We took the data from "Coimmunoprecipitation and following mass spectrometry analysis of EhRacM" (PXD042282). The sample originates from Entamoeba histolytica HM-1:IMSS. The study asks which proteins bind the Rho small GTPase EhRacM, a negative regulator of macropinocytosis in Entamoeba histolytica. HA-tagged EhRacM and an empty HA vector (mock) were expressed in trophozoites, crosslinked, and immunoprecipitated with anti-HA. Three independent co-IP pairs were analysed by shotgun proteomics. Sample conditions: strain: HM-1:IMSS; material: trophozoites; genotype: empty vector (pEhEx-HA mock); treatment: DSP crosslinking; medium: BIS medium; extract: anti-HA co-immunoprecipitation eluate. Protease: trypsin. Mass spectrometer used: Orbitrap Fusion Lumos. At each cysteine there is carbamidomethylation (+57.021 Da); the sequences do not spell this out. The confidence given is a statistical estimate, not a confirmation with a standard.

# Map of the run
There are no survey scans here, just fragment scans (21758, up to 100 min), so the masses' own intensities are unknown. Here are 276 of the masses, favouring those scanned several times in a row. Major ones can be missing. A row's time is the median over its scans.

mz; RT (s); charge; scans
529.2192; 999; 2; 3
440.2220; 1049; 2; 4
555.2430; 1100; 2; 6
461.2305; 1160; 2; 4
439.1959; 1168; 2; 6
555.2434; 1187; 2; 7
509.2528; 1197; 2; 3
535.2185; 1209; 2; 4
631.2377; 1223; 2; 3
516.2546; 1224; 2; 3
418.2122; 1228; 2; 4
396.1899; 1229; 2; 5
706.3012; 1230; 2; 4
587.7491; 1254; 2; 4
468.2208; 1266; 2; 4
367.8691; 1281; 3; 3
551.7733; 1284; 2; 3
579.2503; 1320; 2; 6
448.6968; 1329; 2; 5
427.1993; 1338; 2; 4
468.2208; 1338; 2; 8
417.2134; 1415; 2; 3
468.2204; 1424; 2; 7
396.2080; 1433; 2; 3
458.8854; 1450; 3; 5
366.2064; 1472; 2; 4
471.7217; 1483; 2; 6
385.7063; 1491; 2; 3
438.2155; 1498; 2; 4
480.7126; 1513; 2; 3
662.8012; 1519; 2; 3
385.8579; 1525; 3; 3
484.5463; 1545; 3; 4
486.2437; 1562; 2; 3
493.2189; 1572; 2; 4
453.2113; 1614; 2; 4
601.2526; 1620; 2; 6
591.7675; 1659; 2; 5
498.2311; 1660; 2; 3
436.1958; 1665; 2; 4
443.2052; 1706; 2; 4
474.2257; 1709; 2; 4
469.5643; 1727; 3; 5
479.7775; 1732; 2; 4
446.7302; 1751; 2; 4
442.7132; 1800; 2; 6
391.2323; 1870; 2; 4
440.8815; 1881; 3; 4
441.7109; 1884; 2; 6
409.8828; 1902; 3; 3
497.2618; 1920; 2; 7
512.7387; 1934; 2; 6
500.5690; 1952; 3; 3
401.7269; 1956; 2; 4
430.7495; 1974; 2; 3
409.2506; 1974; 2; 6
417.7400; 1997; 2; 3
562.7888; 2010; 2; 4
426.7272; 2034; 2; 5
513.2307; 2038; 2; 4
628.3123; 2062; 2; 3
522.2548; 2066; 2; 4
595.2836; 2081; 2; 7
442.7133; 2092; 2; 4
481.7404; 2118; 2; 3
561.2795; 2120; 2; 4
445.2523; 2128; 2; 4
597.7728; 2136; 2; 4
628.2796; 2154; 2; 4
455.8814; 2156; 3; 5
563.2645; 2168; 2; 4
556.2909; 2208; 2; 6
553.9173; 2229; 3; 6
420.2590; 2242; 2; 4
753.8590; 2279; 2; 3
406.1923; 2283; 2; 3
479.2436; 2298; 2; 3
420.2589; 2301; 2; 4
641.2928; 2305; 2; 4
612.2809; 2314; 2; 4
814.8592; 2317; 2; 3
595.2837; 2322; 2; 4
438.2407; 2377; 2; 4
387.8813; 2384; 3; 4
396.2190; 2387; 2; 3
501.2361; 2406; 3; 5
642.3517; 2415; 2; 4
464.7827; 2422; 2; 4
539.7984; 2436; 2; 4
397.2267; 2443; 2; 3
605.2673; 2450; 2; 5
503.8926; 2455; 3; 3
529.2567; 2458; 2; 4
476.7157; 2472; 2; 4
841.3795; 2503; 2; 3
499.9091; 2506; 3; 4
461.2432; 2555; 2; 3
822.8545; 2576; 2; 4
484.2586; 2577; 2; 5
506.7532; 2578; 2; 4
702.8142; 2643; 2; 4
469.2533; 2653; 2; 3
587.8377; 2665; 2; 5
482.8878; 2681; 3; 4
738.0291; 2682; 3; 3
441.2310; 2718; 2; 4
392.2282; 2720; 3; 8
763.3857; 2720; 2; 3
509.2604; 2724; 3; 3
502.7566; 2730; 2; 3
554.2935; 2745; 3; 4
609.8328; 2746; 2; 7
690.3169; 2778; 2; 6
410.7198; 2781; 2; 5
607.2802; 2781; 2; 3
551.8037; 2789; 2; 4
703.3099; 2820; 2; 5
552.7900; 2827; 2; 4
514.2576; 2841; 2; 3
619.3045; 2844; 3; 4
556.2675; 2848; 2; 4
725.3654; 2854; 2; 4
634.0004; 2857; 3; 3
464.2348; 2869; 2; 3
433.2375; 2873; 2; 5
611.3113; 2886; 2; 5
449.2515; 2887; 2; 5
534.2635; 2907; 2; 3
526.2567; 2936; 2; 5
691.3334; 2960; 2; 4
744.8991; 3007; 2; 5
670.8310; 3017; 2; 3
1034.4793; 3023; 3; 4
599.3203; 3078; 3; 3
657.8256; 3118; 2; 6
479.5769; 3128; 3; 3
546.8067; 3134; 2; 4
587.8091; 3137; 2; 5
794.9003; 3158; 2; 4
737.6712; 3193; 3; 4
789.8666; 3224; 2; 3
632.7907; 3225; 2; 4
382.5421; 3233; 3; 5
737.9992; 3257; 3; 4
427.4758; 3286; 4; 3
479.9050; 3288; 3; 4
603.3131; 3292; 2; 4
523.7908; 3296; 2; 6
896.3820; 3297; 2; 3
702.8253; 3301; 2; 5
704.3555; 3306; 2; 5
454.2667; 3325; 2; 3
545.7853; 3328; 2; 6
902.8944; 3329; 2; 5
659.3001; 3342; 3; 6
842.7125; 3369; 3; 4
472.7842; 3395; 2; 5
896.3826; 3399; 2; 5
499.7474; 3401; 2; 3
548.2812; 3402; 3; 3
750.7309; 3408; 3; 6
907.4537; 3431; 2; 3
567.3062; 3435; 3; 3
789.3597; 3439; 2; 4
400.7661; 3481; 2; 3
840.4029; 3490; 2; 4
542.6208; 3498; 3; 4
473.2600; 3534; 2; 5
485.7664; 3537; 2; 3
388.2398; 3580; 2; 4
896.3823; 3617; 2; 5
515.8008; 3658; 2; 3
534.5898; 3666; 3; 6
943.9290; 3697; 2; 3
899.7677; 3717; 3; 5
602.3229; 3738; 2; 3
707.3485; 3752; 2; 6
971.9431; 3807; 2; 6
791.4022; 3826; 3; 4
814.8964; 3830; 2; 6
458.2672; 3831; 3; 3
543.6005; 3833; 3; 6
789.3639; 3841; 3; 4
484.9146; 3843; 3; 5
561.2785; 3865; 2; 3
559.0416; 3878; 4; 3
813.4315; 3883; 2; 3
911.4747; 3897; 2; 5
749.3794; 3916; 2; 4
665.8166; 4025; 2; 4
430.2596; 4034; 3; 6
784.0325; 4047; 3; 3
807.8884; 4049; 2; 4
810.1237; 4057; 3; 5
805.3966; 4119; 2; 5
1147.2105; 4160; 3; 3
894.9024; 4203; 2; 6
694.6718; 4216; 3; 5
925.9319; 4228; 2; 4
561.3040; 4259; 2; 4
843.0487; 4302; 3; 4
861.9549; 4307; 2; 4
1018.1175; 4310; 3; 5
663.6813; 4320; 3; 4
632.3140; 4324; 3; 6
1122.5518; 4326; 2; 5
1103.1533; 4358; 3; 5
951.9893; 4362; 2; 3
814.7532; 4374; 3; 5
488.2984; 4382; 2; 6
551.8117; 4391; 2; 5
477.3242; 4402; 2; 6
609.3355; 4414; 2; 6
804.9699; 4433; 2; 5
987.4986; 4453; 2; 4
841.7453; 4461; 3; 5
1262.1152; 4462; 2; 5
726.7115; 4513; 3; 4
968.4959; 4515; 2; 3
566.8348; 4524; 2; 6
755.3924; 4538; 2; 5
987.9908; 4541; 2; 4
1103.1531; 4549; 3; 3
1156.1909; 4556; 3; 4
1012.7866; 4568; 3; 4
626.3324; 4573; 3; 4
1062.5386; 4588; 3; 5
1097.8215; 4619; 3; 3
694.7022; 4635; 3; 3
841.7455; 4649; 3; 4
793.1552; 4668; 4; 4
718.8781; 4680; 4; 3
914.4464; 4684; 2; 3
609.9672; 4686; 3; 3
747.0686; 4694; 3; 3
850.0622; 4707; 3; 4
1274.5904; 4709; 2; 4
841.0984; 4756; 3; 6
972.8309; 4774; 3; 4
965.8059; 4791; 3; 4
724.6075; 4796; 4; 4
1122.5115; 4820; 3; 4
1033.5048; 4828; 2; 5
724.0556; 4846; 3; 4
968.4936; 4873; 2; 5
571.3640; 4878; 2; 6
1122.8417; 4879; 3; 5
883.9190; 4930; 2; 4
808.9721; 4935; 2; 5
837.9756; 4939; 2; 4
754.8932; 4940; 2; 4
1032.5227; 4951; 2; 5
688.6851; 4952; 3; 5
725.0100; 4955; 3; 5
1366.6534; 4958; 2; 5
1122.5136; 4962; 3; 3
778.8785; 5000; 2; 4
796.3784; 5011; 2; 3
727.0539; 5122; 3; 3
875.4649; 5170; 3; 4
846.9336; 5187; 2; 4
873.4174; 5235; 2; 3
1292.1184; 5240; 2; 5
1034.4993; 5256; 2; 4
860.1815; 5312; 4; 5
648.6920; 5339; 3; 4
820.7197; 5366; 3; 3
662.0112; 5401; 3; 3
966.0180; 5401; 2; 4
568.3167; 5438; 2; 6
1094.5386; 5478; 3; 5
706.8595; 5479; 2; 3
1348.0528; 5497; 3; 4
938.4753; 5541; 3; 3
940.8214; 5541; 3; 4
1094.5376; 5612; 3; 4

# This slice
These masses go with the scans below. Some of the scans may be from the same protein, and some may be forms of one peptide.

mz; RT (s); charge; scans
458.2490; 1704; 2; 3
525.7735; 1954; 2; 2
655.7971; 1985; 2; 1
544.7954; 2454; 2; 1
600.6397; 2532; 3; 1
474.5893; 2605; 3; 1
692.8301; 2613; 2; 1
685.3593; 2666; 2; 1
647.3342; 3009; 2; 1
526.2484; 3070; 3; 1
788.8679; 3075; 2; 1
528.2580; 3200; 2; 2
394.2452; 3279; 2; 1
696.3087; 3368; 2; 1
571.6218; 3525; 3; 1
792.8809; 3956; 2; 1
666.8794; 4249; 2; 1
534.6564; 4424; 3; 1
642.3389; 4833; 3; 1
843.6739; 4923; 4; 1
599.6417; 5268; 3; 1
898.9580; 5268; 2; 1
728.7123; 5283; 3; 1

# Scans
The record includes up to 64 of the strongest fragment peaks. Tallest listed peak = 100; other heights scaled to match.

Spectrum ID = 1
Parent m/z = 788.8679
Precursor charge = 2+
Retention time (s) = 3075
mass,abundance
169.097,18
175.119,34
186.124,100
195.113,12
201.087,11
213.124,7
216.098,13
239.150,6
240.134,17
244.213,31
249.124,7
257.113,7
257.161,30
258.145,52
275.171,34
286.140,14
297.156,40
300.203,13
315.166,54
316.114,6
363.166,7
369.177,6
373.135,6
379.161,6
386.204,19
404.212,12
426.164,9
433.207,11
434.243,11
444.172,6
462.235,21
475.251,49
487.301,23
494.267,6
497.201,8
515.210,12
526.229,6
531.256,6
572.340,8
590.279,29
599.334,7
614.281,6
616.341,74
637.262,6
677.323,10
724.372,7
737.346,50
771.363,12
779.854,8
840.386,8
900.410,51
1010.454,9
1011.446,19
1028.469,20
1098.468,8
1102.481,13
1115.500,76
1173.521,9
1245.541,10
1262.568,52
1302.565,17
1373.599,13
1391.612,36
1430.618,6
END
Fragment ions: 169.10 -> b2-NH3 | 186.12 -> b2 | 201.09 -> internal AE | 216.10 -> internal SQ | 257.16 -> y2-H2O | 258.15 -> y2-NH3 | 275.17 -> y2 | 297.16 -> b3-H2O | 315.17 -> b3 | 316.11 -> internal DAE | 363.17 -> internal FSQ | 369.18 -> y6++ | 379.16 -> internal SQY | 386.20 -> y3-H2O | 404.21 -> y3 | 426.16 -> internal YFD | 434.24 -> a4 | 444.17 -> internal DAEQ | 462.24 -> b4 | 475.25 -> y4 | 497.20 -> internal YFDA | 526.23 -> internal FSQY | 531.26 -> b5-H2O | 590.28 -> y5 | 677.32 -> b6 | 737.35 -> y6 | 779.85 -> parent-H2O++ | 840.39 -> b7 | 900.41 -> y7 | 1010.45 -> y8-H2O | 1011.45 -> y8-NH3 | 1028.47 -> y8 | 1098.47 -> y9-NH3 | 1102.48 -> b9 | 1115.50 -> y9 | 1173.52 -> b10 | 1245.54 -> y10-NH3 | 1262.57 -> y10 | 1302.57 -> b11 | 1373.60 -> y11-H2O | 1391.61 -> y11 | 1430.62 -> b12
Suggested sequence: GKEFSQYFDAEQK
Assignment confidence: 99%

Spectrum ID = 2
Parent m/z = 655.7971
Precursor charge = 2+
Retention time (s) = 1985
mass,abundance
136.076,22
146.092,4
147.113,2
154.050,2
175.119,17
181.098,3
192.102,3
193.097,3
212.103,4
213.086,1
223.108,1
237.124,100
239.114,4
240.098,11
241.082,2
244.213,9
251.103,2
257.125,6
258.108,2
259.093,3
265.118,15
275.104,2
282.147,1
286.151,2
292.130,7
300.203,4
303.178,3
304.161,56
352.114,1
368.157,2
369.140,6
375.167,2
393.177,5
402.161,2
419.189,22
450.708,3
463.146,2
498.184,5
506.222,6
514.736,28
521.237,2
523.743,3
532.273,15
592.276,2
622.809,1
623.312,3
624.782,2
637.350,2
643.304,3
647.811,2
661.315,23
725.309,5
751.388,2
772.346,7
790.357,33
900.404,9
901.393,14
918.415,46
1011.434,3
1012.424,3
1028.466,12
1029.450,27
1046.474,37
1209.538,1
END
Fragment ions: 136.08 -> Y immonium | 175.12 -> y1 | 237.12 -> a2 | 240.10 -> internal QE-H2O | 241.08 -> internal EE-H2O | 257.13 -> internal QQ | 258.11 -> internal QE | 259.09 -> internal EE | 265.12 -> b2 | 286.15 -> y2-H2O | 292.13 -> internal YQ | 304.16 -> y2 | 375.17 -> b3-H2O | 393.18 -> b3 | 402.16 -> y3-NH3 | 419.19 -> y3 | 450.71 -> y7-H2O++ | 514.74 -> y8-H2O++ | 521.24 -> b4 | 523.74 -> y8++ | 532.27 -> y4 | 643.30 -> y5-H2O | 661.32 -> y5 | 772.35 -> y6-H2O | 790.36 -> y6 | 900.40 -> y7-H2O | 901.39 -> y7-NH3 | 918.42 -> y7 | 1028.47 -> y8-H2O | 1029.45 -> y8-NH3 | 1046.47 -> y8 | 1209.54 -> y9
Suggested sequence: TYQQEEIDER
Assignment confidence: 99%

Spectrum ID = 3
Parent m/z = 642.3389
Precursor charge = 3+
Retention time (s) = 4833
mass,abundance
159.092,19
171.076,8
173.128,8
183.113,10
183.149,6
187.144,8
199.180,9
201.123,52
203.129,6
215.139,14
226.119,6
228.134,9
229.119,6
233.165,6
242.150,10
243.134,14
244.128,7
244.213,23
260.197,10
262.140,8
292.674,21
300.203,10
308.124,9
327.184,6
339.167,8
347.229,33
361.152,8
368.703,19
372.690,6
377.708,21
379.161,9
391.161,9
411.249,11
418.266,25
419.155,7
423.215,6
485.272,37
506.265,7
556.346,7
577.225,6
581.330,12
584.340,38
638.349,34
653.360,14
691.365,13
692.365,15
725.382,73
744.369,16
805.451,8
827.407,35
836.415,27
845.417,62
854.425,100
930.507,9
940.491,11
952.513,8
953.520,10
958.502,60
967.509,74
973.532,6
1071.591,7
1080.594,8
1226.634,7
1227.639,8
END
Fragment ions: 187.14 -> internal TL-CO | 201.12 -> y4-NH3++ | 215.14 -> internal TL | 228.13 -> internal NI | 243.13 -> internal IE | 260.20 -> y2 | 292.67 -> b5++ | 308.12 -> internal SGY | 347.23 -> y3 | 361.15 -> internal VCT | 372.69 -> b6++ | 379.16 -> internal SGYA | 418.27 -> y4 | 423.22 -> b7++ | 485.27 -> b4 | 556.35 -> a5 | 581.33 -> y5 | 584.34 -> b5 | 638.35 -> y6 | 725.38 -> y7 | 744.37 -> b6 | 827.41 -> b7-H2O | 836.42 -> y8-H2O | 845.42 -> b7 | 854.43 -> y8 | 930.51 -> a8 | 940.49 -> b8-H2O | 958.50 -> b8 | 967.51 -> y9 | 1071.59 -> b9 | 1080.59 -> y10
Suggested sequence: KENIVCTLIESGYASLK
Assignment confidence: 99%

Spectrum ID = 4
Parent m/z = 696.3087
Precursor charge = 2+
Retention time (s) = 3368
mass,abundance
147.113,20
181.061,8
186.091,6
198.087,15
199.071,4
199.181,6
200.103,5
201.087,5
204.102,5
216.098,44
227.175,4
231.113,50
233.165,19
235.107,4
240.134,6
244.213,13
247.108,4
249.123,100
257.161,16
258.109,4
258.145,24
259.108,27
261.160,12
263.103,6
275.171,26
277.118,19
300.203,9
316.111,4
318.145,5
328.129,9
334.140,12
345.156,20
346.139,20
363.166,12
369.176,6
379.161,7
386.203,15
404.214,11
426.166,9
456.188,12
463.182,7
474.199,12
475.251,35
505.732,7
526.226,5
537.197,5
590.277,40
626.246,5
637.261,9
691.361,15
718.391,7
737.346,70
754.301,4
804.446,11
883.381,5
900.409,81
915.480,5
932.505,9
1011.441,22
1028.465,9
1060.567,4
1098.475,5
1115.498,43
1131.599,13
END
Against scan 1, this peptide measures about 185.12 Da lighter. Recurring here: scan 1's y3, y4, y5, y6, y6++, y7, y8 and y9. Shifted by that mass: scan 1's b4 to 277.12 (b2 here).
Fragment ions: 147.11 -> y1 | 198.09 -> internal SQ-H2O | 201.09 -> internal AE | 216.10 -> internal SQ | 235.11 -> internal FS | 249.12 -> a2 | 257.16 -> y2-H2O | 258.11 -> internal EQ | 258.15 -> y2-NH3 | 259.11 -> b2-H2O | 263.10 -> internal FD | 275.17 -> y2 | 277.12 -> b2 | 316.11 -> internal DAE | 334.14 -> internal FDA | 345.16 -> internal FSQ-H2O | 346.14 -> b3-H2O | 363.17 -> internal FSQ | 369.18 -> y6++ | 379.16 -> internal SQY | 386.20 -> y3-H2O | 404.21 -> y3 | 426.17 -> internal YFD | 463.18 -> internal FDAE | 474.20 -> b4-H2O | 475.25 -> y4 | 505.73 -> y8-H2O++ | 526.23 -> internal FSQY | 590.28 -> y5 | 637.26 -> b5-H2O | 737.35 -> y6 | 883.38 -> y7-NH3 | 900.41 -> y7 | 1011.44 -> y8-NH3 | 1028.47 -> y8 | 1098.48 -> y9-NH3 | 1115.50 -> y9
Suggested sequence: EFSQYFDAEQK
Assignment confidence: 99%

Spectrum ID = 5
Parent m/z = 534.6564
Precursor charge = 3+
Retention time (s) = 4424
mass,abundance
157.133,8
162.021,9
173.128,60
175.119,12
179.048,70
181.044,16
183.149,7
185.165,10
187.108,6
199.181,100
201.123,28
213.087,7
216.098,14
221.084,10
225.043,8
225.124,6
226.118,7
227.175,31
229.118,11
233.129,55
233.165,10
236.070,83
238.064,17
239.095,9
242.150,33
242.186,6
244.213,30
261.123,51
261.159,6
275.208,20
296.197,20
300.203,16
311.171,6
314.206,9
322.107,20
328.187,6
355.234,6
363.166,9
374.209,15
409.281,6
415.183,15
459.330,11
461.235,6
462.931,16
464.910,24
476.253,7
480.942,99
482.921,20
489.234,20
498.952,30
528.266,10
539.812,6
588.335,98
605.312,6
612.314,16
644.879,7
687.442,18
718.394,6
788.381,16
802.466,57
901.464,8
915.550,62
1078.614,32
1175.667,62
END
Fragment ions: 199.18 -> a2 | 227.18 -> b2 | 275.21 -> y2 | 296.20 -> b3-H2O | 314.21 -> b3 | 328.19 -> internal IDV | 374.21 -> internal LPY | 409.28 -> b4-H2O | 415.18 -> internal DVEA | 459.33 -> y4 | 489.23 -> internal PYID | 539.81 -> y9++ | 588.34 -> y10++ | 644.88 -> y11++ | 687.44 -> y6 | 802.47 -> y7 | 915.55 -> y8 | 1078.61 -> y9 | 1175.67 -> y10
Suggested sequence: ILSLPYIDVEAIKK
Assignment confidence: 99%

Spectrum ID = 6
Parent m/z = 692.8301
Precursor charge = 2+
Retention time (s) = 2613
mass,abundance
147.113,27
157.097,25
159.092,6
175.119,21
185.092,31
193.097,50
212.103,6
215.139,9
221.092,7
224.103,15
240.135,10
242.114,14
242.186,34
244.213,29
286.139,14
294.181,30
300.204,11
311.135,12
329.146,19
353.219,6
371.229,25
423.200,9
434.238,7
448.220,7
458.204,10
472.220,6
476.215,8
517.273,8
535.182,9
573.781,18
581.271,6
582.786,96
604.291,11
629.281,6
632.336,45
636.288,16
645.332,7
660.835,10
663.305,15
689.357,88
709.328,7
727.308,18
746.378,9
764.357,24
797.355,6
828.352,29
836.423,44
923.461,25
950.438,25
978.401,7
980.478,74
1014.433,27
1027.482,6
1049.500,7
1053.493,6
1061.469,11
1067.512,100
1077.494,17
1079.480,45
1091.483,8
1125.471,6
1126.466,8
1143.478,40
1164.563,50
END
Fragment ions: 175.12 -> y1 | 185.09 -> internal PS | 193.10 -> a2 | 221.09 -> b2 | 224.10 -> internal PSG-H2O | 242.11 -> internal PSG | 329.15 -> internal PSGS | 434.24 -> y4 | 476.22 -> internal PSGSF | 517.27 -> y5-H2O | 573.78 -> y12-H2O++ | 582.79 -> y12++ | 632.34 -> y6 | 689.36 -> y7 | 836.42 -> y8 | 923.46 -> y9 | 980.48 -> y10 | 1049.50 -> y11-H2O | 1067.51 -> y11 | 1164.56 -> y12
Suggested sequence: GYPSGSFGPTTSAR
Assignment confidence: 99%
Apparently also in the isolation window: GVHEPNYYGSYTQSATM(+15.99)R (3+), giving 157.10 -> b2 | 423.20 -> b4 | 581.27 -> y5 | 709.33 -> y6 | 797.36 -> b7

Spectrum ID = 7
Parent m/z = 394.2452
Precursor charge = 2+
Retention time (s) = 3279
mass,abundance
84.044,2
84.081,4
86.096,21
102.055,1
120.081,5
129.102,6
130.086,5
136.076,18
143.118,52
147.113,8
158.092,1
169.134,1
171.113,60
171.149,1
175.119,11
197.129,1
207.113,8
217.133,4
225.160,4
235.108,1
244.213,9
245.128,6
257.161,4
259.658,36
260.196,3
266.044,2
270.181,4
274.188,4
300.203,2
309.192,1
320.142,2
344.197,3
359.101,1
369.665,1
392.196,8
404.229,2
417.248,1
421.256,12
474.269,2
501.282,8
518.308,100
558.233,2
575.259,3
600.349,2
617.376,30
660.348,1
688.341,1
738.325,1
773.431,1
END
Fragment ions: 120.08 -> F immonium | 143.12 -> a2 | 158.09 -> y1-NH3 | 169.13 -> internal VP-CO | 171.11 -> b2 | 175.12 -> y1 | 197.13 -> internal VP | 217.13 -> internal PF-CO | 245.13 -> internal PF | 257.16 -> y2-NH3 | 259.66 -> y4++ | 270.18 -> b3 | 274.19 -> y2 | 309.19 -> y5++ | 344.20 -> internal VPF | 404.23 -> y3-NH3 | 421.26 -> y3 | 501.28 -> y4-NH3 | 518.31 -> y4 | 600.35 -> y5-NH3 | 617.38 -> y5
Suggested sequence: AVVPFVR
Assignment confidence: 99%

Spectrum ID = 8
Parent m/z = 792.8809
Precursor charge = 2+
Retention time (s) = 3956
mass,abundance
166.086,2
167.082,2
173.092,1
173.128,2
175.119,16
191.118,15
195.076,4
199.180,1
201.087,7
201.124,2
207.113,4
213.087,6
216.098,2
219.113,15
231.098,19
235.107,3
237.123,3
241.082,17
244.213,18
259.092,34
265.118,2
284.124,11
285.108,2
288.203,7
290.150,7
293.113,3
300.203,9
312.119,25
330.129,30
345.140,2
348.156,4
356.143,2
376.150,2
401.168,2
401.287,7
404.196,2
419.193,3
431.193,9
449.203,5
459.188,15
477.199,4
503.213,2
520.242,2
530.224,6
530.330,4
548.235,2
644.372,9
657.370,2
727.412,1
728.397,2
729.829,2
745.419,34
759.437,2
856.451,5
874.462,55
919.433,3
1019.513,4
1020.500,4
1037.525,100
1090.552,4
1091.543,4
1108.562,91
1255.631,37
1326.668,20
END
Fragment ions: 173.09 -> internal EA-CO | 175.12 -> y1 | 191.12 -> internal AF-CO | 201.09 -> internal EA | 207.11 -> internal AY-CO | 216.10 -> internal TN | 219.11 -> internal AF | 231.10 -> a2 | 235.11 -> internal AY | 241.08 -> b2-H2O | 259.09 -> b2 | 265.12 -> internal YE-CO | 288.20 -> y2 | 290.15 -> internal AFA | 293.11 -> internal YE | 312.12 -> b3-H2O | 330.13 -> b3 | 345.14 -> internal ETN | 348.16 -> internal EAF | 401.29 -> y3 | 419.19 -> internal EAFA | 449.20 -> a4 | 459.19 -> b4-H2O | 477.20 -> b4 | 520.24 -> a5 | 530.22 -> b5-H2O | 530.33 -> y4 | 548.24 -> b5 | 644.37 -> y5 | 727.41 -> y6-H2O | 728.40 -> y6-NH3 | 745.42 -> y6 | 856.45 -> y7-H2O | 874.46 -> y7 | 1019.51 -> y8-H2O | 1020.50 -> y8-NH3 | 1037.53 -> y8 | 1090.55 -> y9-H2O | 1091.54 -> y9-NH3 | 1108.56 -> y9 | 1255.63 -> y10 | 1326.67 -> y11
Suggested sequence: EEAFAYETNEILR
Assignment confidence: 99%

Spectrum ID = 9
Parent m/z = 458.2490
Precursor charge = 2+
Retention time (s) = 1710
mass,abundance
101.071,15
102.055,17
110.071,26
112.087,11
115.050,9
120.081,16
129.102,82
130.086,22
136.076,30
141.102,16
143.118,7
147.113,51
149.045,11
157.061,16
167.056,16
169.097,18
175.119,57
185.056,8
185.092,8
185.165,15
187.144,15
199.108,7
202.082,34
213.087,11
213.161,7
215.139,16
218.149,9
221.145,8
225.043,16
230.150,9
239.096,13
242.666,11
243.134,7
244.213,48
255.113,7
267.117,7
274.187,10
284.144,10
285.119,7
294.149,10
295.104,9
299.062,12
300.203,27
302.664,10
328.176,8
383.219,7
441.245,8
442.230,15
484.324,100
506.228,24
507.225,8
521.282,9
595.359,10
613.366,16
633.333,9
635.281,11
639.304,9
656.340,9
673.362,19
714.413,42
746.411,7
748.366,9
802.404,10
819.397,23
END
Fragment ions: 102.06 -> E immonium | 112.09 -> R-NH3 immonium | 175.12 -> y1 | 185.06 -> b2-NH3 | 202.08 -> b2 | 242.67 -> y4++ | 274.19 -> y2 | 285.12 -> b3-H2O | 484.32 -> y4 | 595.36 -> y5-H2O | 613.37 -> y5 | 714.41 -> y6
Suggested sequence: SNTEPIVR
Assignment confidence: 99%

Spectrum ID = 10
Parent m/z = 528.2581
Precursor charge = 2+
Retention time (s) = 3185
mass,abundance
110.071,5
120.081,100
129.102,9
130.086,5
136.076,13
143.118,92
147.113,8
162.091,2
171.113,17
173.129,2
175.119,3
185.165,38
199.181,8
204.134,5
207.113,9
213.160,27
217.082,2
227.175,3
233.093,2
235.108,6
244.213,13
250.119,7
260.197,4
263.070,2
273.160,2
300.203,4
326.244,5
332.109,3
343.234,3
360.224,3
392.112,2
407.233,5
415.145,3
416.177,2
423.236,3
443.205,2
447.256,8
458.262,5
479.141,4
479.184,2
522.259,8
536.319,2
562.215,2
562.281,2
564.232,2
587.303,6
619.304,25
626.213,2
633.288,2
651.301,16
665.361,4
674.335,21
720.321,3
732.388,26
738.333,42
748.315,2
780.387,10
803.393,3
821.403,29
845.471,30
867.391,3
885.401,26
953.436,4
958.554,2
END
Fragment ions: 120.08 -> F immonium | 129.10 -> y1-H2O | 130.09 -> y1-NH3 | 143.12 -> a2 | 147.11 -> y1 | 171.11 -> b2 | 207.11 -> internal FS-CO | 217.08 -> internal SE | 235.11 -> internal FS | 260.20 -> y2 | 263.07 -> internal DM(+15.99) | 332.11 -> internal SED | 343.23 -> y3-CH4SO | 392.11 -> internal EDM(+15.99) | 407.23 -> y3 | 443.21 -> y7++ | 458.26 -> y4-CH4SO | 479.14 -> internal SEDM(+15.99) | 522.26 -> y4 | 587.30 -> y5-CH4SO | 633.29 -> y5-H2O | 651.30 -> y5 | 674.34 -> y6-CH4SO | 720.32 -> y6-H2O | 738.33 -> y6 | 821.40 -> y7-CH4SO | 867.39 -> y7-H2O | 885.40 -> y7
Suggested sequence: GIFSEDM(+15.99)IK
Assignment confidence: 99%

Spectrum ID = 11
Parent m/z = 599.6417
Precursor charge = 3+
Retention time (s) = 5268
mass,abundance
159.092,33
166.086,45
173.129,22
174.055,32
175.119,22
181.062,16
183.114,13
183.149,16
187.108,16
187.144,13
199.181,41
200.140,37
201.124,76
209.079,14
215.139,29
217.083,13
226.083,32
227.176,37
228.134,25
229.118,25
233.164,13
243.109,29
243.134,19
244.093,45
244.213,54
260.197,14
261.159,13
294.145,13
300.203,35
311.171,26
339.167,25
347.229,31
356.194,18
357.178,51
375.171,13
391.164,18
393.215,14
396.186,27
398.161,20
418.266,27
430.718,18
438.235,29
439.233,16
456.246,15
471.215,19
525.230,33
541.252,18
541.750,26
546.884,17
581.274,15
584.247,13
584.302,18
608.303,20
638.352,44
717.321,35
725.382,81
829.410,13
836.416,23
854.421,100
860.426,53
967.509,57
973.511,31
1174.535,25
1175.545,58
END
Relative to scan 3, this peptide measures about 128.09 Da lighter. Recurring here: that scan's y2, y3, y4, y6, y7, y8 and y9. Moved by the same mass: that scan's b4 to 357.18 (b3 here), b5 to 456.25 (b4 here), b7 to 717.32 (b6 here).
Fragment ions: 201.12 -> y4-NH3++ | 226.08 -> b2-H2O | 244.09 -> b2 | 260.20 -> y2 | 339.17 -> b3-H2O | 347.23 -> y3 | 357.18 -> b3 | 375.17 -> internal CTL | 418.27 -> y4 | 438.24 -> b4-H2O | 456.25 -> b4 | 638.35 -> y6 | 717.32 -> b6 | 725.38 -> y7 | 836.42 -> y8-H2O | 854.42 -> y8 | 967.51 -> y9
Suggested sequence: ENIVCTLIESGYASLK
Assignment confidence: 99%

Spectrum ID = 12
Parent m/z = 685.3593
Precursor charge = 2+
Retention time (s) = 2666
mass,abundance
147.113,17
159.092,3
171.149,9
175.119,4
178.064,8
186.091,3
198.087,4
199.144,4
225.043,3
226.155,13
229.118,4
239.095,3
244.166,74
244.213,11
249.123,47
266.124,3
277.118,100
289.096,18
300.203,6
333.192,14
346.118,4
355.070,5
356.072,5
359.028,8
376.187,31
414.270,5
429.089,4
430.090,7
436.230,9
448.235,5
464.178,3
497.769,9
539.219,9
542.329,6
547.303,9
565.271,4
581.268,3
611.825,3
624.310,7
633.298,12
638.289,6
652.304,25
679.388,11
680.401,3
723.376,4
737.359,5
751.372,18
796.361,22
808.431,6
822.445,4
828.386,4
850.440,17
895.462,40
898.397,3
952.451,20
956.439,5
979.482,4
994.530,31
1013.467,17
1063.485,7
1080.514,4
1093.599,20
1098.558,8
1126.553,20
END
Fragment ions: 147.11 -> y1 | 171.15 -> internal VV-CO | 199.14 -> internal VV | 226.16 -> y2-H2O | 229.12 -> internal EV | 244.17 -> y2 | 249.12 -> a2 | 266.12 -> internal HQ | 277.12 -> b2 | 376.19 -> b3 | 414.27 -> y4 | 436.23 -> internal HQGI | 448.24 -> y8++ | 497.77 -> y9++ | 542.33 -> y5 | 547.30 -> y10++ | 611.83 -> y11++ | 679.39 -> y6 | 808.43 -> y7 | 828.39 -> b7 | 895.46 -> y8 | 956.44 -> b8 | 994.53 -> y9 | 1013.47 -> b9 | 1093.60 -> y10 | 1098.56 -> a10 | 1126.55 -> b10
Suggested sequence: FEVVSEHQGIPK
Assignment confidence: 99%

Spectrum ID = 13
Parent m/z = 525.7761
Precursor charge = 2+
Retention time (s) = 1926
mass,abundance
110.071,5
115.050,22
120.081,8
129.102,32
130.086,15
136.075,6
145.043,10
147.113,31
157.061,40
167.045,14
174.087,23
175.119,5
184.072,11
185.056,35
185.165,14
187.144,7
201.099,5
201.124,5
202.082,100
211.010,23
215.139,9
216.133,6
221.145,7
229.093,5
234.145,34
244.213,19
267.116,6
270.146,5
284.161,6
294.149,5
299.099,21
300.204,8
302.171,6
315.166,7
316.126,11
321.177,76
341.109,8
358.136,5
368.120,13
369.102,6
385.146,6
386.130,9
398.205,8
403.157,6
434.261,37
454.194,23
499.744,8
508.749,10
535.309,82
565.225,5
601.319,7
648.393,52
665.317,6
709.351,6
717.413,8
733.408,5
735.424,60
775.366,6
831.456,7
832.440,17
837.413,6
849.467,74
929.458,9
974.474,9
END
Fragment ions: 129.10 -> y1-H2O | 130.09 -> y1-NH3 | 147.11 -> y1 | 174.09 -> a2 | 184.07 -> b2-H2O | 185.06 -> b2-NH3 | 187.14 -> internal LT-CO | 201.10 -> internal NN-CO | 201.12 -> internal SL | 202.08 -> b2 | 215.14 -> internal LT | 216.13 -> y2-H2O | 229.09 -> internal NN | 234.15 -> y2 | 284.16 -> internal SLT-H2O | 299.10 -> b3-NH3 | 302.17 -> internal SLT | 315.17 -> internal NSL | 316.13 -> b3 | 321.18 -> y3 | 385.15 -> b4-H2O | 386.13 -> b4-NH3 | 403.16 -> b4 | 434.26 -> y4 | 535.31 -> y5 | 648.39 -> y6 | 717.41 -> y7-H2O | 735.42 -> y7 | 831.46 -> y8-H2O | 832.44 -> y8-NH3 | 849.47 -> y8
Suggested sequence: SNNSLTLSSK
Assignment confidence: 99%

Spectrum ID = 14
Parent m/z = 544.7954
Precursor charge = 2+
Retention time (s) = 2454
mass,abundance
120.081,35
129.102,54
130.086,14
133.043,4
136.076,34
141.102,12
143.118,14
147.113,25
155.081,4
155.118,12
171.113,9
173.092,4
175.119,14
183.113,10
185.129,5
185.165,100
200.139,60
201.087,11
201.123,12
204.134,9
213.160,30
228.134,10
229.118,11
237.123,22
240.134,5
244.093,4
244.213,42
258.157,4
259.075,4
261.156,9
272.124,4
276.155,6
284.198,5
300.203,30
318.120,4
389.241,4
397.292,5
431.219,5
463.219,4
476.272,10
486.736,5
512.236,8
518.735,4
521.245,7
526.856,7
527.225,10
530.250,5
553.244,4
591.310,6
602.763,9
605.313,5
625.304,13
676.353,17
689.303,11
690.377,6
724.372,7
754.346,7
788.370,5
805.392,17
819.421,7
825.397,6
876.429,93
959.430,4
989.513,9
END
Fragment ions: 129.10 -> y1-H2O | 130.09 -> y1-NH3 | 147.11 -> y1 | 185.17 -> a2 | 213.16 -> b2 | 272.12 -> internal AEA | 276.16 -> y2 | 284.20 -> b3 | 389.24 -> y3 | 476.27 -> y4 | 605.31 -> y5 | 676.35 -> y6 | 788.37 -> y7-NH3 | 805.39 -> y7 | 876.43 -> y8 | 989.51 -> y9
Suggested sequence: VIAEAESLEK
Assignment confidence: 99%

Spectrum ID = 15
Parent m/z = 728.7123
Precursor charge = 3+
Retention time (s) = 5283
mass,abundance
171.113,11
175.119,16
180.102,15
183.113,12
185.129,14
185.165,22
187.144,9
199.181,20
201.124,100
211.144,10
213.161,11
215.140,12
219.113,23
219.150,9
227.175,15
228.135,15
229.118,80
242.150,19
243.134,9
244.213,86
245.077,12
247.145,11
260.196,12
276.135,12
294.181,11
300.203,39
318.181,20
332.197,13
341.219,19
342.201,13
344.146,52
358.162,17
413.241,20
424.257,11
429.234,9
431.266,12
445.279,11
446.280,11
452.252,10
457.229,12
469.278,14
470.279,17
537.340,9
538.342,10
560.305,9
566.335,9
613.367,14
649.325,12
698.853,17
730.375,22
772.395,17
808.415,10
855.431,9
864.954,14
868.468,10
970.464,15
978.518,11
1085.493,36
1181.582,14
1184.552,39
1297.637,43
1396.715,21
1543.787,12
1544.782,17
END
Fragment ions: 201.12 -> a2 | 229.12 -> b2 | 294.18 -> y2 | 318.18 -> internal AFV | 332.20 -> internal LAF | 342.20 -> internal DLL | 344.15 -> b3 | 358.16 -> internal EDL | 413.24 -> internal DLLA | 429.23 -> a4 | 431.27 -> internal LAFV | 445.28 -> internal LLAF | 457.23 -> b4 | 649.33 -> y11++ | 698.85 -> y12++ | 772.40 -> y13++ | 855.43 -> y7 | 970.46 -> y8 | 978.52 -> y17++ | 1085.49 -> y9 | 1184.55 -> y10 | 1297.64 -> y11 | 1396.72 -> y12 | 1543.79 -> y13 | 1544.78 -> y13 iso1
Suggested sequence: VEDLLAFVLVDDKGNDFFK
Assignment confidence: 99%

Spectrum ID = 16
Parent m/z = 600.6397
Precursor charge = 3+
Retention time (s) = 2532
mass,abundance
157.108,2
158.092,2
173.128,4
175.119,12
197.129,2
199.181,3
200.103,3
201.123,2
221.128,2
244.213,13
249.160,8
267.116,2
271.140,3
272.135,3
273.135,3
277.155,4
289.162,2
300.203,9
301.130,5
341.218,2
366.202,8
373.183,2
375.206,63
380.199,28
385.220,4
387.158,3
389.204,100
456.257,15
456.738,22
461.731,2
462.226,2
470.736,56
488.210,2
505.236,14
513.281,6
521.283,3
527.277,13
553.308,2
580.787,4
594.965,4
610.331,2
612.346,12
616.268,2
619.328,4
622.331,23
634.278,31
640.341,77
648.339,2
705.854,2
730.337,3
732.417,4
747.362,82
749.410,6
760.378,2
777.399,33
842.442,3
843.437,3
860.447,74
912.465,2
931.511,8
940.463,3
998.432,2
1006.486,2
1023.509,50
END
Fragment ions: 157.11 -> y1-H2O | 158.09 -> y1-NH3 | 175.12 -> y1 | 272.14 -> y2-NH3 | 273.14 -> internal HY-CO | 277.16 -> b5++ | 289.16 -> y2 | 301.13 -> internal HY | 373.18 -> y3-NH3 | 380.20 -> b7-H2O++ | 385.22 -> b3 | 389.20 -> b7++ | 456.26 -> b4 | 461.73 -> b8-H2O++ | 462.23 -> b8-NH3++ | 470.74 -> b8++ | 488.21 -> y4-NH3 | 505.24 -> y4 | 527.28 -> b9++ | 553.31 -> b5 | 580.79 -> y9++ | 594.97 -> parent-NH3+++ | 612.35 -> a6 | 616.27 -> y5-H2O | 622.33 -> b6-H2O | 634.28 -> y5 | 640.34 -> b6 | 648.34 -> b11++ | 705.85 -> b12++ | 730.34 -> y6-NH3 | 747.36 -> y6 | 749.41 -> a7 | 760.38 -> b7-NH3 | 777.40 -> b7 | 842.44 -> y7-H2O | 860.45 -> y7 | 912.47 -> a8 | 940.46 -> b8 | 1006.49 -> y8-NH3 | 1023.51 -> y8
Suggested sequence: RVEAPSHYIIEDTNR
Assignment confidence: 99%
Apparently also in the isolation window: AAQAQIEEITK (2+), giving 271.14 -> b3 | 619.33 -> y5 | 732.42 -> y6 | 931.51 -> y8

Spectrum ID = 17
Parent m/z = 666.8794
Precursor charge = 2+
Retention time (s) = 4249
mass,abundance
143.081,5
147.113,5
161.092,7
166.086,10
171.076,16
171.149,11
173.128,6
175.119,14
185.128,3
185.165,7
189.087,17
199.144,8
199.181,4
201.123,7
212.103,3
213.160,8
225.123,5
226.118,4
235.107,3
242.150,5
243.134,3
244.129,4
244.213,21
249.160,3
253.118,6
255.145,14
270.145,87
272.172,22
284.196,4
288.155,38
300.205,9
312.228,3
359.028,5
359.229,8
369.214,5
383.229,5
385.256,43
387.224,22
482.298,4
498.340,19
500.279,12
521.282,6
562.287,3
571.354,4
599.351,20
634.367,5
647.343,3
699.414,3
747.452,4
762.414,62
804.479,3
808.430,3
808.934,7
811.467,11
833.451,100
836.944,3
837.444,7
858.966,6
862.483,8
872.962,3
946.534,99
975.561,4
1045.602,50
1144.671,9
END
Fragment ions: 161.09 -> a2 | 171.08 -> b2-H2O | 171.15 -> internal VV-CO | 173.13 -> internal TV-CO | 175.12 -> y1 | 185.13 -> internal LA | 185.17 -> internal VL-CO | 189.09 -> b2 | 199.14 -> internal VV | 201.12 -> internal TV | 213.16 -> internal VL | 235.11 -> internal AY | 255.15 -> y2-NH3 | 270.15 -> b3-H2O | 272.17 -> y2 | 284.20 -> internal VLA | 288.16 -> b3 | 312.23 -> internal VVL | 359.23 -> a4 | 369.21 -> b4-H2O | 385.26 -> y3 | 387.22 -> b4 | 482.30 -> b5-H2O | 500.28 -> y4 | 599.35 -> y5 | 762.41 -> y6 | 833.45 -> y7 | 946.53 -> y8 | 1045.60 -> y9 | 1144.67 -> y10
Suggested sequence: STVVLAYVDLPR
Assignment confidence: 99%
Apparently also in the isolation window: IGNHVLIGPNVQLIAATHPTDPLIR (4+), giving 498.34 -> y4 | 521.28 -> b5 | 634.37 -> b6 | 747.45 -> b7 | 811.47 -> y7

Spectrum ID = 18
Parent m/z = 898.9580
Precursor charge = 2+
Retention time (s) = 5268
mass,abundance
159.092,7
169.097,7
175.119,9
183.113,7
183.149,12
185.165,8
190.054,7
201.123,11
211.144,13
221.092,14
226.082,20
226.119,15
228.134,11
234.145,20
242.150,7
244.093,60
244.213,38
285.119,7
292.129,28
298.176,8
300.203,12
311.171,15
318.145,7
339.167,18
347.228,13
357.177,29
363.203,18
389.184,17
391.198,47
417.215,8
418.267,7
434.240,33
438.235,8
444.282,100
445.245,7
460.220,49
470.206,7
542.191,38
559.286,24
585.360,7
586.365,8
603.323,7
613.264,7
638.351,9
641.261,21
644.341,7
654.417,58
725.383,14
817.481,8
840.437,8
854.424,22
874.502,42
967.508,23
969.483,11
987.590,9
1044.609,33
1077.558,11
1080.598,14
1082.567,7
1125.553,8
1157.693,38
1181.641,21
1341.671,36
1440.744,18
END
The same neutral mass as scan 11, in a different charge state and at about the same time. Shared peaks include that scan's b2, b3, y3, y4, y6, y7, y8 and y9.
Fragment ions: 226.08 -> b2-H2O | 244.09 -> b2 | 292.13 -> internal GYA | 339.17 -> b3-H2O | 347.23 -> y3 | 357.18 -> b3 | 418.27 -> y4 | 438.24 -> b4-H2O | 638.35 -> y6 | 725.38 -> y7 | 854.42 -> y8 | 967.51 -> y9 | 1080.60 -> y10 | 1181.64 -> y11 | 1341.67 -> y12 | 1440.74 -> y13
Suggested sequence: ENIVCTLIESGYASLK
Assignment confidence: 98%

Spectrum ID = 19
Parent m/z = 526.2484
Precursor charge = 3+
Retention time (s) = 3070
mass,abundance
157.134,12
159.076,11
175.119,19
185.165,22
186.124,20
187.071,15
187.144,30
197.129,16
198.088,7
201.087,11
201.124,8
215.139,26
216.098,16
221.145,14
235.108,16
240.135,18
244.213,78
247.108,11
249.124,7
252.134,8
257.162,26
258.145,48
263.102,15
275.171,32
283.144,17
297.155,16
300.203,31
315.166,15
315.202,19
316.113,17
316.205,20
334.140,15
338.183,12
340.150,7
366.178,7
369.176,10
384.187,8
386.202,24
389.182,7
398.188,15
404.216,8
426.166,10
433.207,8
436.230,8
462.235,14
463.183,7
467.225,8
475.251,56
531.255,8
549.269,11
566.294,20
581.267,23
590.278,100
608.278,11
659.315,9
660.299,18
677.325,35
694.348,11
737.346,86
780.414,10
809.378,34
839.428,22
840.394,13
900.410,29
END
The same neutral mass as scan 1, at another charge and at about the same time. Recurring here: scan 1's b7, y2, y3, y4, y5, y6, y6++ and y7.
Fragment ions: 159.08 -> internal DA-CO | 186.12 -> b2 | 187.07 -> internal DA | 198.09 -> internal SQ-H2O | 201.09 -> internal AE | 216.10 -> internal SQ | 235.11 -> internal FS | 257.16 -> y2-H2O | 258.15 -> y2-NH3 | 263.10 -> internal FD | 275.17 -> y2 | 297.16 -> b3-H2O | 315.17 -> b3 | 316.11 -> internal DAE | 334.14 -> internal FDA | 369.18 -> y6++ | 386.20 -> y3-H2O | 404.22 -> y3 | 426.17 -> internal YFD | 462.24 -> b4 | 463.18 -> internal FDAE | 475.25 -> y4 | 531.26 -> b5-H2O | 549.27 -> b5 | 590.28 -> y5 | 659.32 -> b6-H2O | 660.30 -> b6-NH3 | 677.33 -> b6 | 737.35 -> y6 | 840.39 -> b7 | 900.41 -> y7
Suggested sequence: GKEFSQYFDAEQK
Assignment confidence: 99%

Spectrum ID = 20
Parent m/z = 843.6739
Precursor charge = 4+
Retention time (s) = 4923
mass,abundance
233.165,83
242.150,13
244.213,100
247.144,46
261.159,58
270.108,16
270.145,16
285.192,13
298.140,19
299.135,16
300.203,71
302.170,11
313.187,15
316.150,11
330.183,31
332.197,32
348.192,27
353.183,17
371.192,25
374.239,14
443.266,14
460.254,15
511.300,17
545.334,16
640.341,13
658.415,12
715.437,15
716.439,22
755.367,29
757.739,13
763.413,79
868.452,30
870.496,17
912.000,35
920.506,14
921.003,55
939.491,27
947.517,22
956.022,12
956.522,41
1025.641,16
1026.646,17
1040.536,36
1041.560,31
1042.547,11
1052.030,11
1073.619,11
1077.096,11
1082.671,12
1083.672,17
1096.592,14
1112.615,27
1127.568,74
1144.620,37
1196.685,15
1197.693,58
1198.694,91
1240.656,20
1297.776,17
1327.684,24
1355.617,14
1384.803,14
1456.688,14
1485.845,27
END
Fragment ions: 247.14 -> b2 | 261.16 -> y2 | 302.17 -> internal LST | 330.18 -> b3-H2O | 348.19 -> b3 | 374.24 -> y3 | 443.27 -> b4-H2O | 511.30 -> y4 | 640.34 -> y5 | 755.37 -> y6 | 868.45 -> y7 | 939.49 -> y8 | 1040.54 -> y9 | 1127.57 -> y10 | 1240.66 -> y11 | 1327.68 -> y12
Suggested sequence: VFTLADEGTFIHQEGGITQSLSTAIDEHLNK
Assignment confidence: 90%

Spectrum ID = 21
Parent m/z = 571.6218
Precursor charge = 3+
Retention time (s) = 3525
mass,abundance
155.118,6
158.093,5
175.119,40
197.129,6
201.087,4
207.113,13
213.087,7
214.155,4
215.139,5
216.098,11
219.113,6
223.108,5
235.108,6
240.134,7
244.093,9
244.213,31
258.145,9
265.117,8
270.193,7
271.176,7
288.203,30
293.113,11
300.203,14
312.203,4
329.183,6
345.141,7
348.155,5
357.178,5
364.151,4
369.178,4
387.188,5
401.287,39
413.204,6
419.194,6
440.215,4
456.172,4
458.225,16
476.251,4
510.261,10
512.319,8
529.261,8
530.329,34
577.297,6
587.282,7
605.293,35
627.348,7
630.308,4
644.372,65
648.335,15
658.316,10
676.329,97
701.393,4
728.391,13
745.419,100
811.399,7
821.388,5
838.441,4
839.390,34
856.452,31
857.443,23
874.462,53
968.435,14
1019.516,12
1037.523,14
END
Compared with scan 8, this peptide measures about 128.10 Da heavier. The peaks in common include that scan's y1, y2, y3, y4, y5, y6, y7 and y8. Shifted by that mass: that scan's b2 to 387.19 (b3 here), b3 to 458.23 (b4 here), b4 to 605.29 (b5 here), b5 to 676.33 (b6 here).
Fragment ions: 158.09 -> y1-NH3 | 175.12 -> y1 | 201.09 -> internal EA | 207.11 -> internal AY-CO | 216.10 -> internal TN | 219.11 -> internal AF | 235.11 -> internal AY | 240.13 -> b2-H2O | 244.09 -> internal NE | 258.15 -> b2 | 265.12 -> internal YE-CO | 270.19 -> y2-H2O | 271.18 -> y2-NH3 | 288.20 -> y2 | 293.11 -> internal YE | 345.14 -> internal ETN | 348.16 -> internal EAF | 357.18 -> internal NEI | 364.15 -> internal AYE | 369.18 -> b3-H2O | 387.19 -> b3 | 401.29 -> y3 | 419.19 -> internal EAFA | 440.22 -> b4-H2O | 458.23 -> b4 | 510.26 -> y8-H2O++ | 512.32 -> y4-H2O | 530.33 -> y4 | 577.30 -> a5 | 587.28 -> b5-H2O | 605.29 -> b5 | 627.35 -> y5-NH3 | 644.37 -> y5 | 648.34 -> a6 | 658.32 -> b6-H2O | 676.33 -> b6 | 728.39 -> y6-NH3 | 745.42 -> y6 | 811.40 -> a7 | 821.39 -> b7-H2O | 839.39 -> b7 | 856.45 -> y7-H2O | 857.44 -> y7-NH3 | 874.46 -> y7 | 968.44 -> b8 | 1019.52 -> y8-H2O | 1037.52 -> y8
Suggested sequence: KEEAFAYETNEILR
Assignment confidence: 99%

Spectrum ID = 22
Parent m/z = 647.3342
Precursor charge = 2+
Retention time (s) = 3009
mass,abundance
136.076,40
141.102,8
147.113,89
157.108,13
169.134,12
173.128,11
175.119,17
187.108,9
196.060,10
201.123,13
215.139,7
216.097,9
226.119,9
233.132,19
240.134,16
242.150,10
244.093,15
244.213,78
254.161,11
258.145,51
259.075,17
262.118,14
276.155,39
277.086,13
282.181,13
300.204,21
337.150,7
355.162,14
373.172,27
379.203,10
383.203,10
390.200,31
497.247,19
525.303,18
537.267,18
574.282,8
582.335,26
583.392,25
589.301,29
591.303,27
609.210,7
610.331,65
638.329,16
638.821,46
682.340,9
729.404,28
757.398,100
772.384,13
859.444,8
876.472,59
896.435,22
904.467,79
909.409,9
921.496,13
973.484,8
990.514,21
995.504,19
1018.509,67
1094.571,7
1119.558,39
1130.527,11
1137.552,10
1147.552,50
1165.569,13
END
Fragment ions: 147.11 -> y1 | 216.10 -> internal EN-CO | 244.09 -> internal EN | 254.16 -> b2 | 258.15 -> y2-H2O | 262.12 -> internal FN | 276.16 -> y2 | 373.17 -> y3-NH3 | 379.20 -> b6++ | 383.20 -> b3 | 390.20 -> y3 | 497.25 -> b4 | 537.27 -> y4 | 574.28 -> b9++ | 582.34 -> a5 | 610.33 -> b5 | 638.33 -> parent-H2O++ | 638.82 -> parent-NH3++ | 729.40 -> a6 | 757.40 -> b6 | 876.47 -> a7 | 904.47 -> b7 | 990.51 -> a8 | 1018.51 -> b8 | 1119.56 -> a9 | 1130.53 -> b9-NH3 | 1137.55 -> y9 | 1147.55 -> b9
Suggested sequence: RPENIFFNEK
Assignment confidence: 99%

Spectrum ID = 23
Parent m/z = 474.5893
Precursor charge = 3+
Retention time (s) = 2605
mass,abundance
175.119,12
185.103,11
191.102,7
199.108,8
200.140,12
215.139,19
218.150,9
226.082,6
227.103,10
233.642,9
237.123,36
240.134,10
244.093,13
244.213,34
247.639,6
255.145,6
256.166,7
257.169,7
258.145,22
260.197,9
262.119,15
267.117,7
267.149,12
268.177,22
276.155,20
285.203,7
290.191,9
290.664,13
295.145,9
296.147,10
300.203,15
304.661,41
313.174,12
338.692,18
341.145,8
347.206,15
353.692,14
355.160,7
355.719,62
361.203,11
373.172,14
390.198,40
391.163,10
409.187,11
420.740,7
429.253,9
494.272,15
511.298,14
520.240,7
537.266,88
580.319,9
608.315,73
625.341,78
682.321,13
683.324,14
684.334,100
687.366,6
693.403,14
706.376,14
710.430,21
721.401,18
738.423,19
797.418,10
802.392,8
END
Compared with scan 22, this peptide measures about 128.09 Da heavier. Shared peaks include scan 22's y2, y3 and y4. Moved by the same mass: that scan's b3 to 511.30 (b4 here), b4 to 625.34 (b5 here), b5 to 738.42 (b6 here).
Fragment ions: 199.11 -> internal PE-CO | 226.08 -> internal EN-H2O | 227.10 -> internal PE | 244.09 -> internal EN | 247.64 -> b4-NH3++ | 258.15 -> y2-H2O | 262.12 -> internal FN | 267.15 -> internal FF-CO | 268.18 -> b2-NH3 | 276.16 -> y2 | 285.20 -> b2 | 295.15 -> internal FF | 304.66 -> b5-NH3++ | 313.17 -> b5++ | 341.15 -> internal PEN | 361.20 -> b6-NH3++ | 373.17 -> y3-NH3 | 390.20 -> y3 | 391.16 -> internal FNE | 409.19 -> internal FFN | 494.27 -> b4-NH3 | 511.30 -> b4 | 520.24 -> y4-NH3 | 537.27 -> y4 | 608.32 -> b5-NH3 | 625.34 -> b5 | 684.33 -> y5 | 710.43 -> a6 | 721.40 -> b6-NH3 | 738.42 -> b6 | 797.42 -> y6
Suggested sequence: KRPENIFFNEK
Assignment confidence: 99%

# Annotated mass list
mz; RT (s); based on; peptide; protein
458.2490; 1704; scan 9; SNTEPIVR; Phosphoglucomutase/phosphomannomutase family protein (C4M1K5)
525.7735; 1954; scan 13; SNNSLTLSSK; TNase-like domain-containing protein (C4M0A8)
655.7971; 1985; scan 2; TYQQEEIDER; Phosphoglucomutase/phosphomannomutase family protein (C4M1K5)
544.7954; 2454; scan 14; VIAEAESLEK; Phosphoglucomutase/phosphomannomutase family protein (C4M1K5)
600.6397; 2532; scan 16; RVEAPSHYIIEDTNR; TNase-like domain-containing protein (C4M0A8)
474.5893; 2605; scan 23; KRPENIFFNEK; TNase-like domain-containing protein (C4M0A8)
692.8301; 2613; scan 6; GYPSGSFGPTTSAR; Fumarate hydratase class I, anaerobic, putative (C4MB76)
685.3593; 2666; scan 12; FEVVSEHQGIPK; TNase-like domain-containing protein (C4M0A8)
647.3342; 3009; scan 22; RPENIFFNEK; TNase-like domain-containing protein (C4M0A8)
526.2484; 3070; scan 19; GKEFSQYFDAEQK; TNase-like domain-containing protein (C4M0A8)
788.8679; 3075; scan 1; GKEFSQYFDAEQK; TNase-like domain-containing protein (C4M0A8)
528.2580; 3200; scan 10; GIFSEDM(+15.99)IK; TNase-like domain-containing protein (C4M0A8)
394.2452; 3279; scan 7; AVVPFVR; TNase-like domain-containing protein (C4M0A8)
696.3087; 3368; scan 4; EFSQYFDAEQK; TNase-like domain-containing protein (C4M0A8)
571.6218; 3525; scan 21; KEEAFAYETNEILR; TNase-like domain-containing protein (C4M0A8)
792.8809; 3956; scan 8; EEAFAYETNEILR; TNase-like domain-containing protein (C4M0A8)
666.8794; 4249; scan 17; STVVLAYVDLPR; TNase-like domain-containing protein (C4M0A8)
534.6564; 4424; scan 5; ILSLPYIDVEAIKK; Phosphoglucomutase/phosphomannomutase family protein (C4M1K5)
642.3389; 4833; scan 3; KENIVCTLIESGYASLK; TNase-like domain-containing protein (C4M0A8)
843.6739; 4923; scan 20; VFTLADEGTFIHQEGGITQSLSTAIDEHLNK; Phosphoglucomutase/phosphomannomutase family protein (C4M1K5)
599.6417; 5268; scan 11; ENIVCTLIESGYASLK; TNase-like domain-containing protein (C4M0A8)
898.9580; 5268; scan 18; ENIVCTLIESGYASLK; TNase-like domain-containing protein (C4M0A8)
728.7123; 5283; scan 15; VEDLLAFVLVDDKGNDFFK; Fumarate hydratase class I, anaerobic, putative (C4MB76)

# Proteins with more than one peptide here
- Scans 1, 3, 4, 7, 8, 10, 11, 12, 13, 16, 17, 18, 19, 21, 22 and 23: 14 peptides of TNase-like domain-containing protein (EHI_005150, C4M0A8). These scans cover residues 39-48, 54-65, 72-85, 96-131, 136-148, 155-163, 167-177 and 193-207 of its 861 residues.
- Scans 2, 5, 9, 14 and 20: 5 peptides of Phosphoglucomutase/phosphomannomutase family protein (EHI_084950, C4M1K5). These scans cover residues 130-174, 396-405 and 422-439 of its 454 residues.
- Scans 6 and 15: 2 peptides of Fumarate hydratase class I, anaerobic, putative (EHI_117270, C4MB76). These scans cover residues 82-95 and 170-188 of its 206 residues.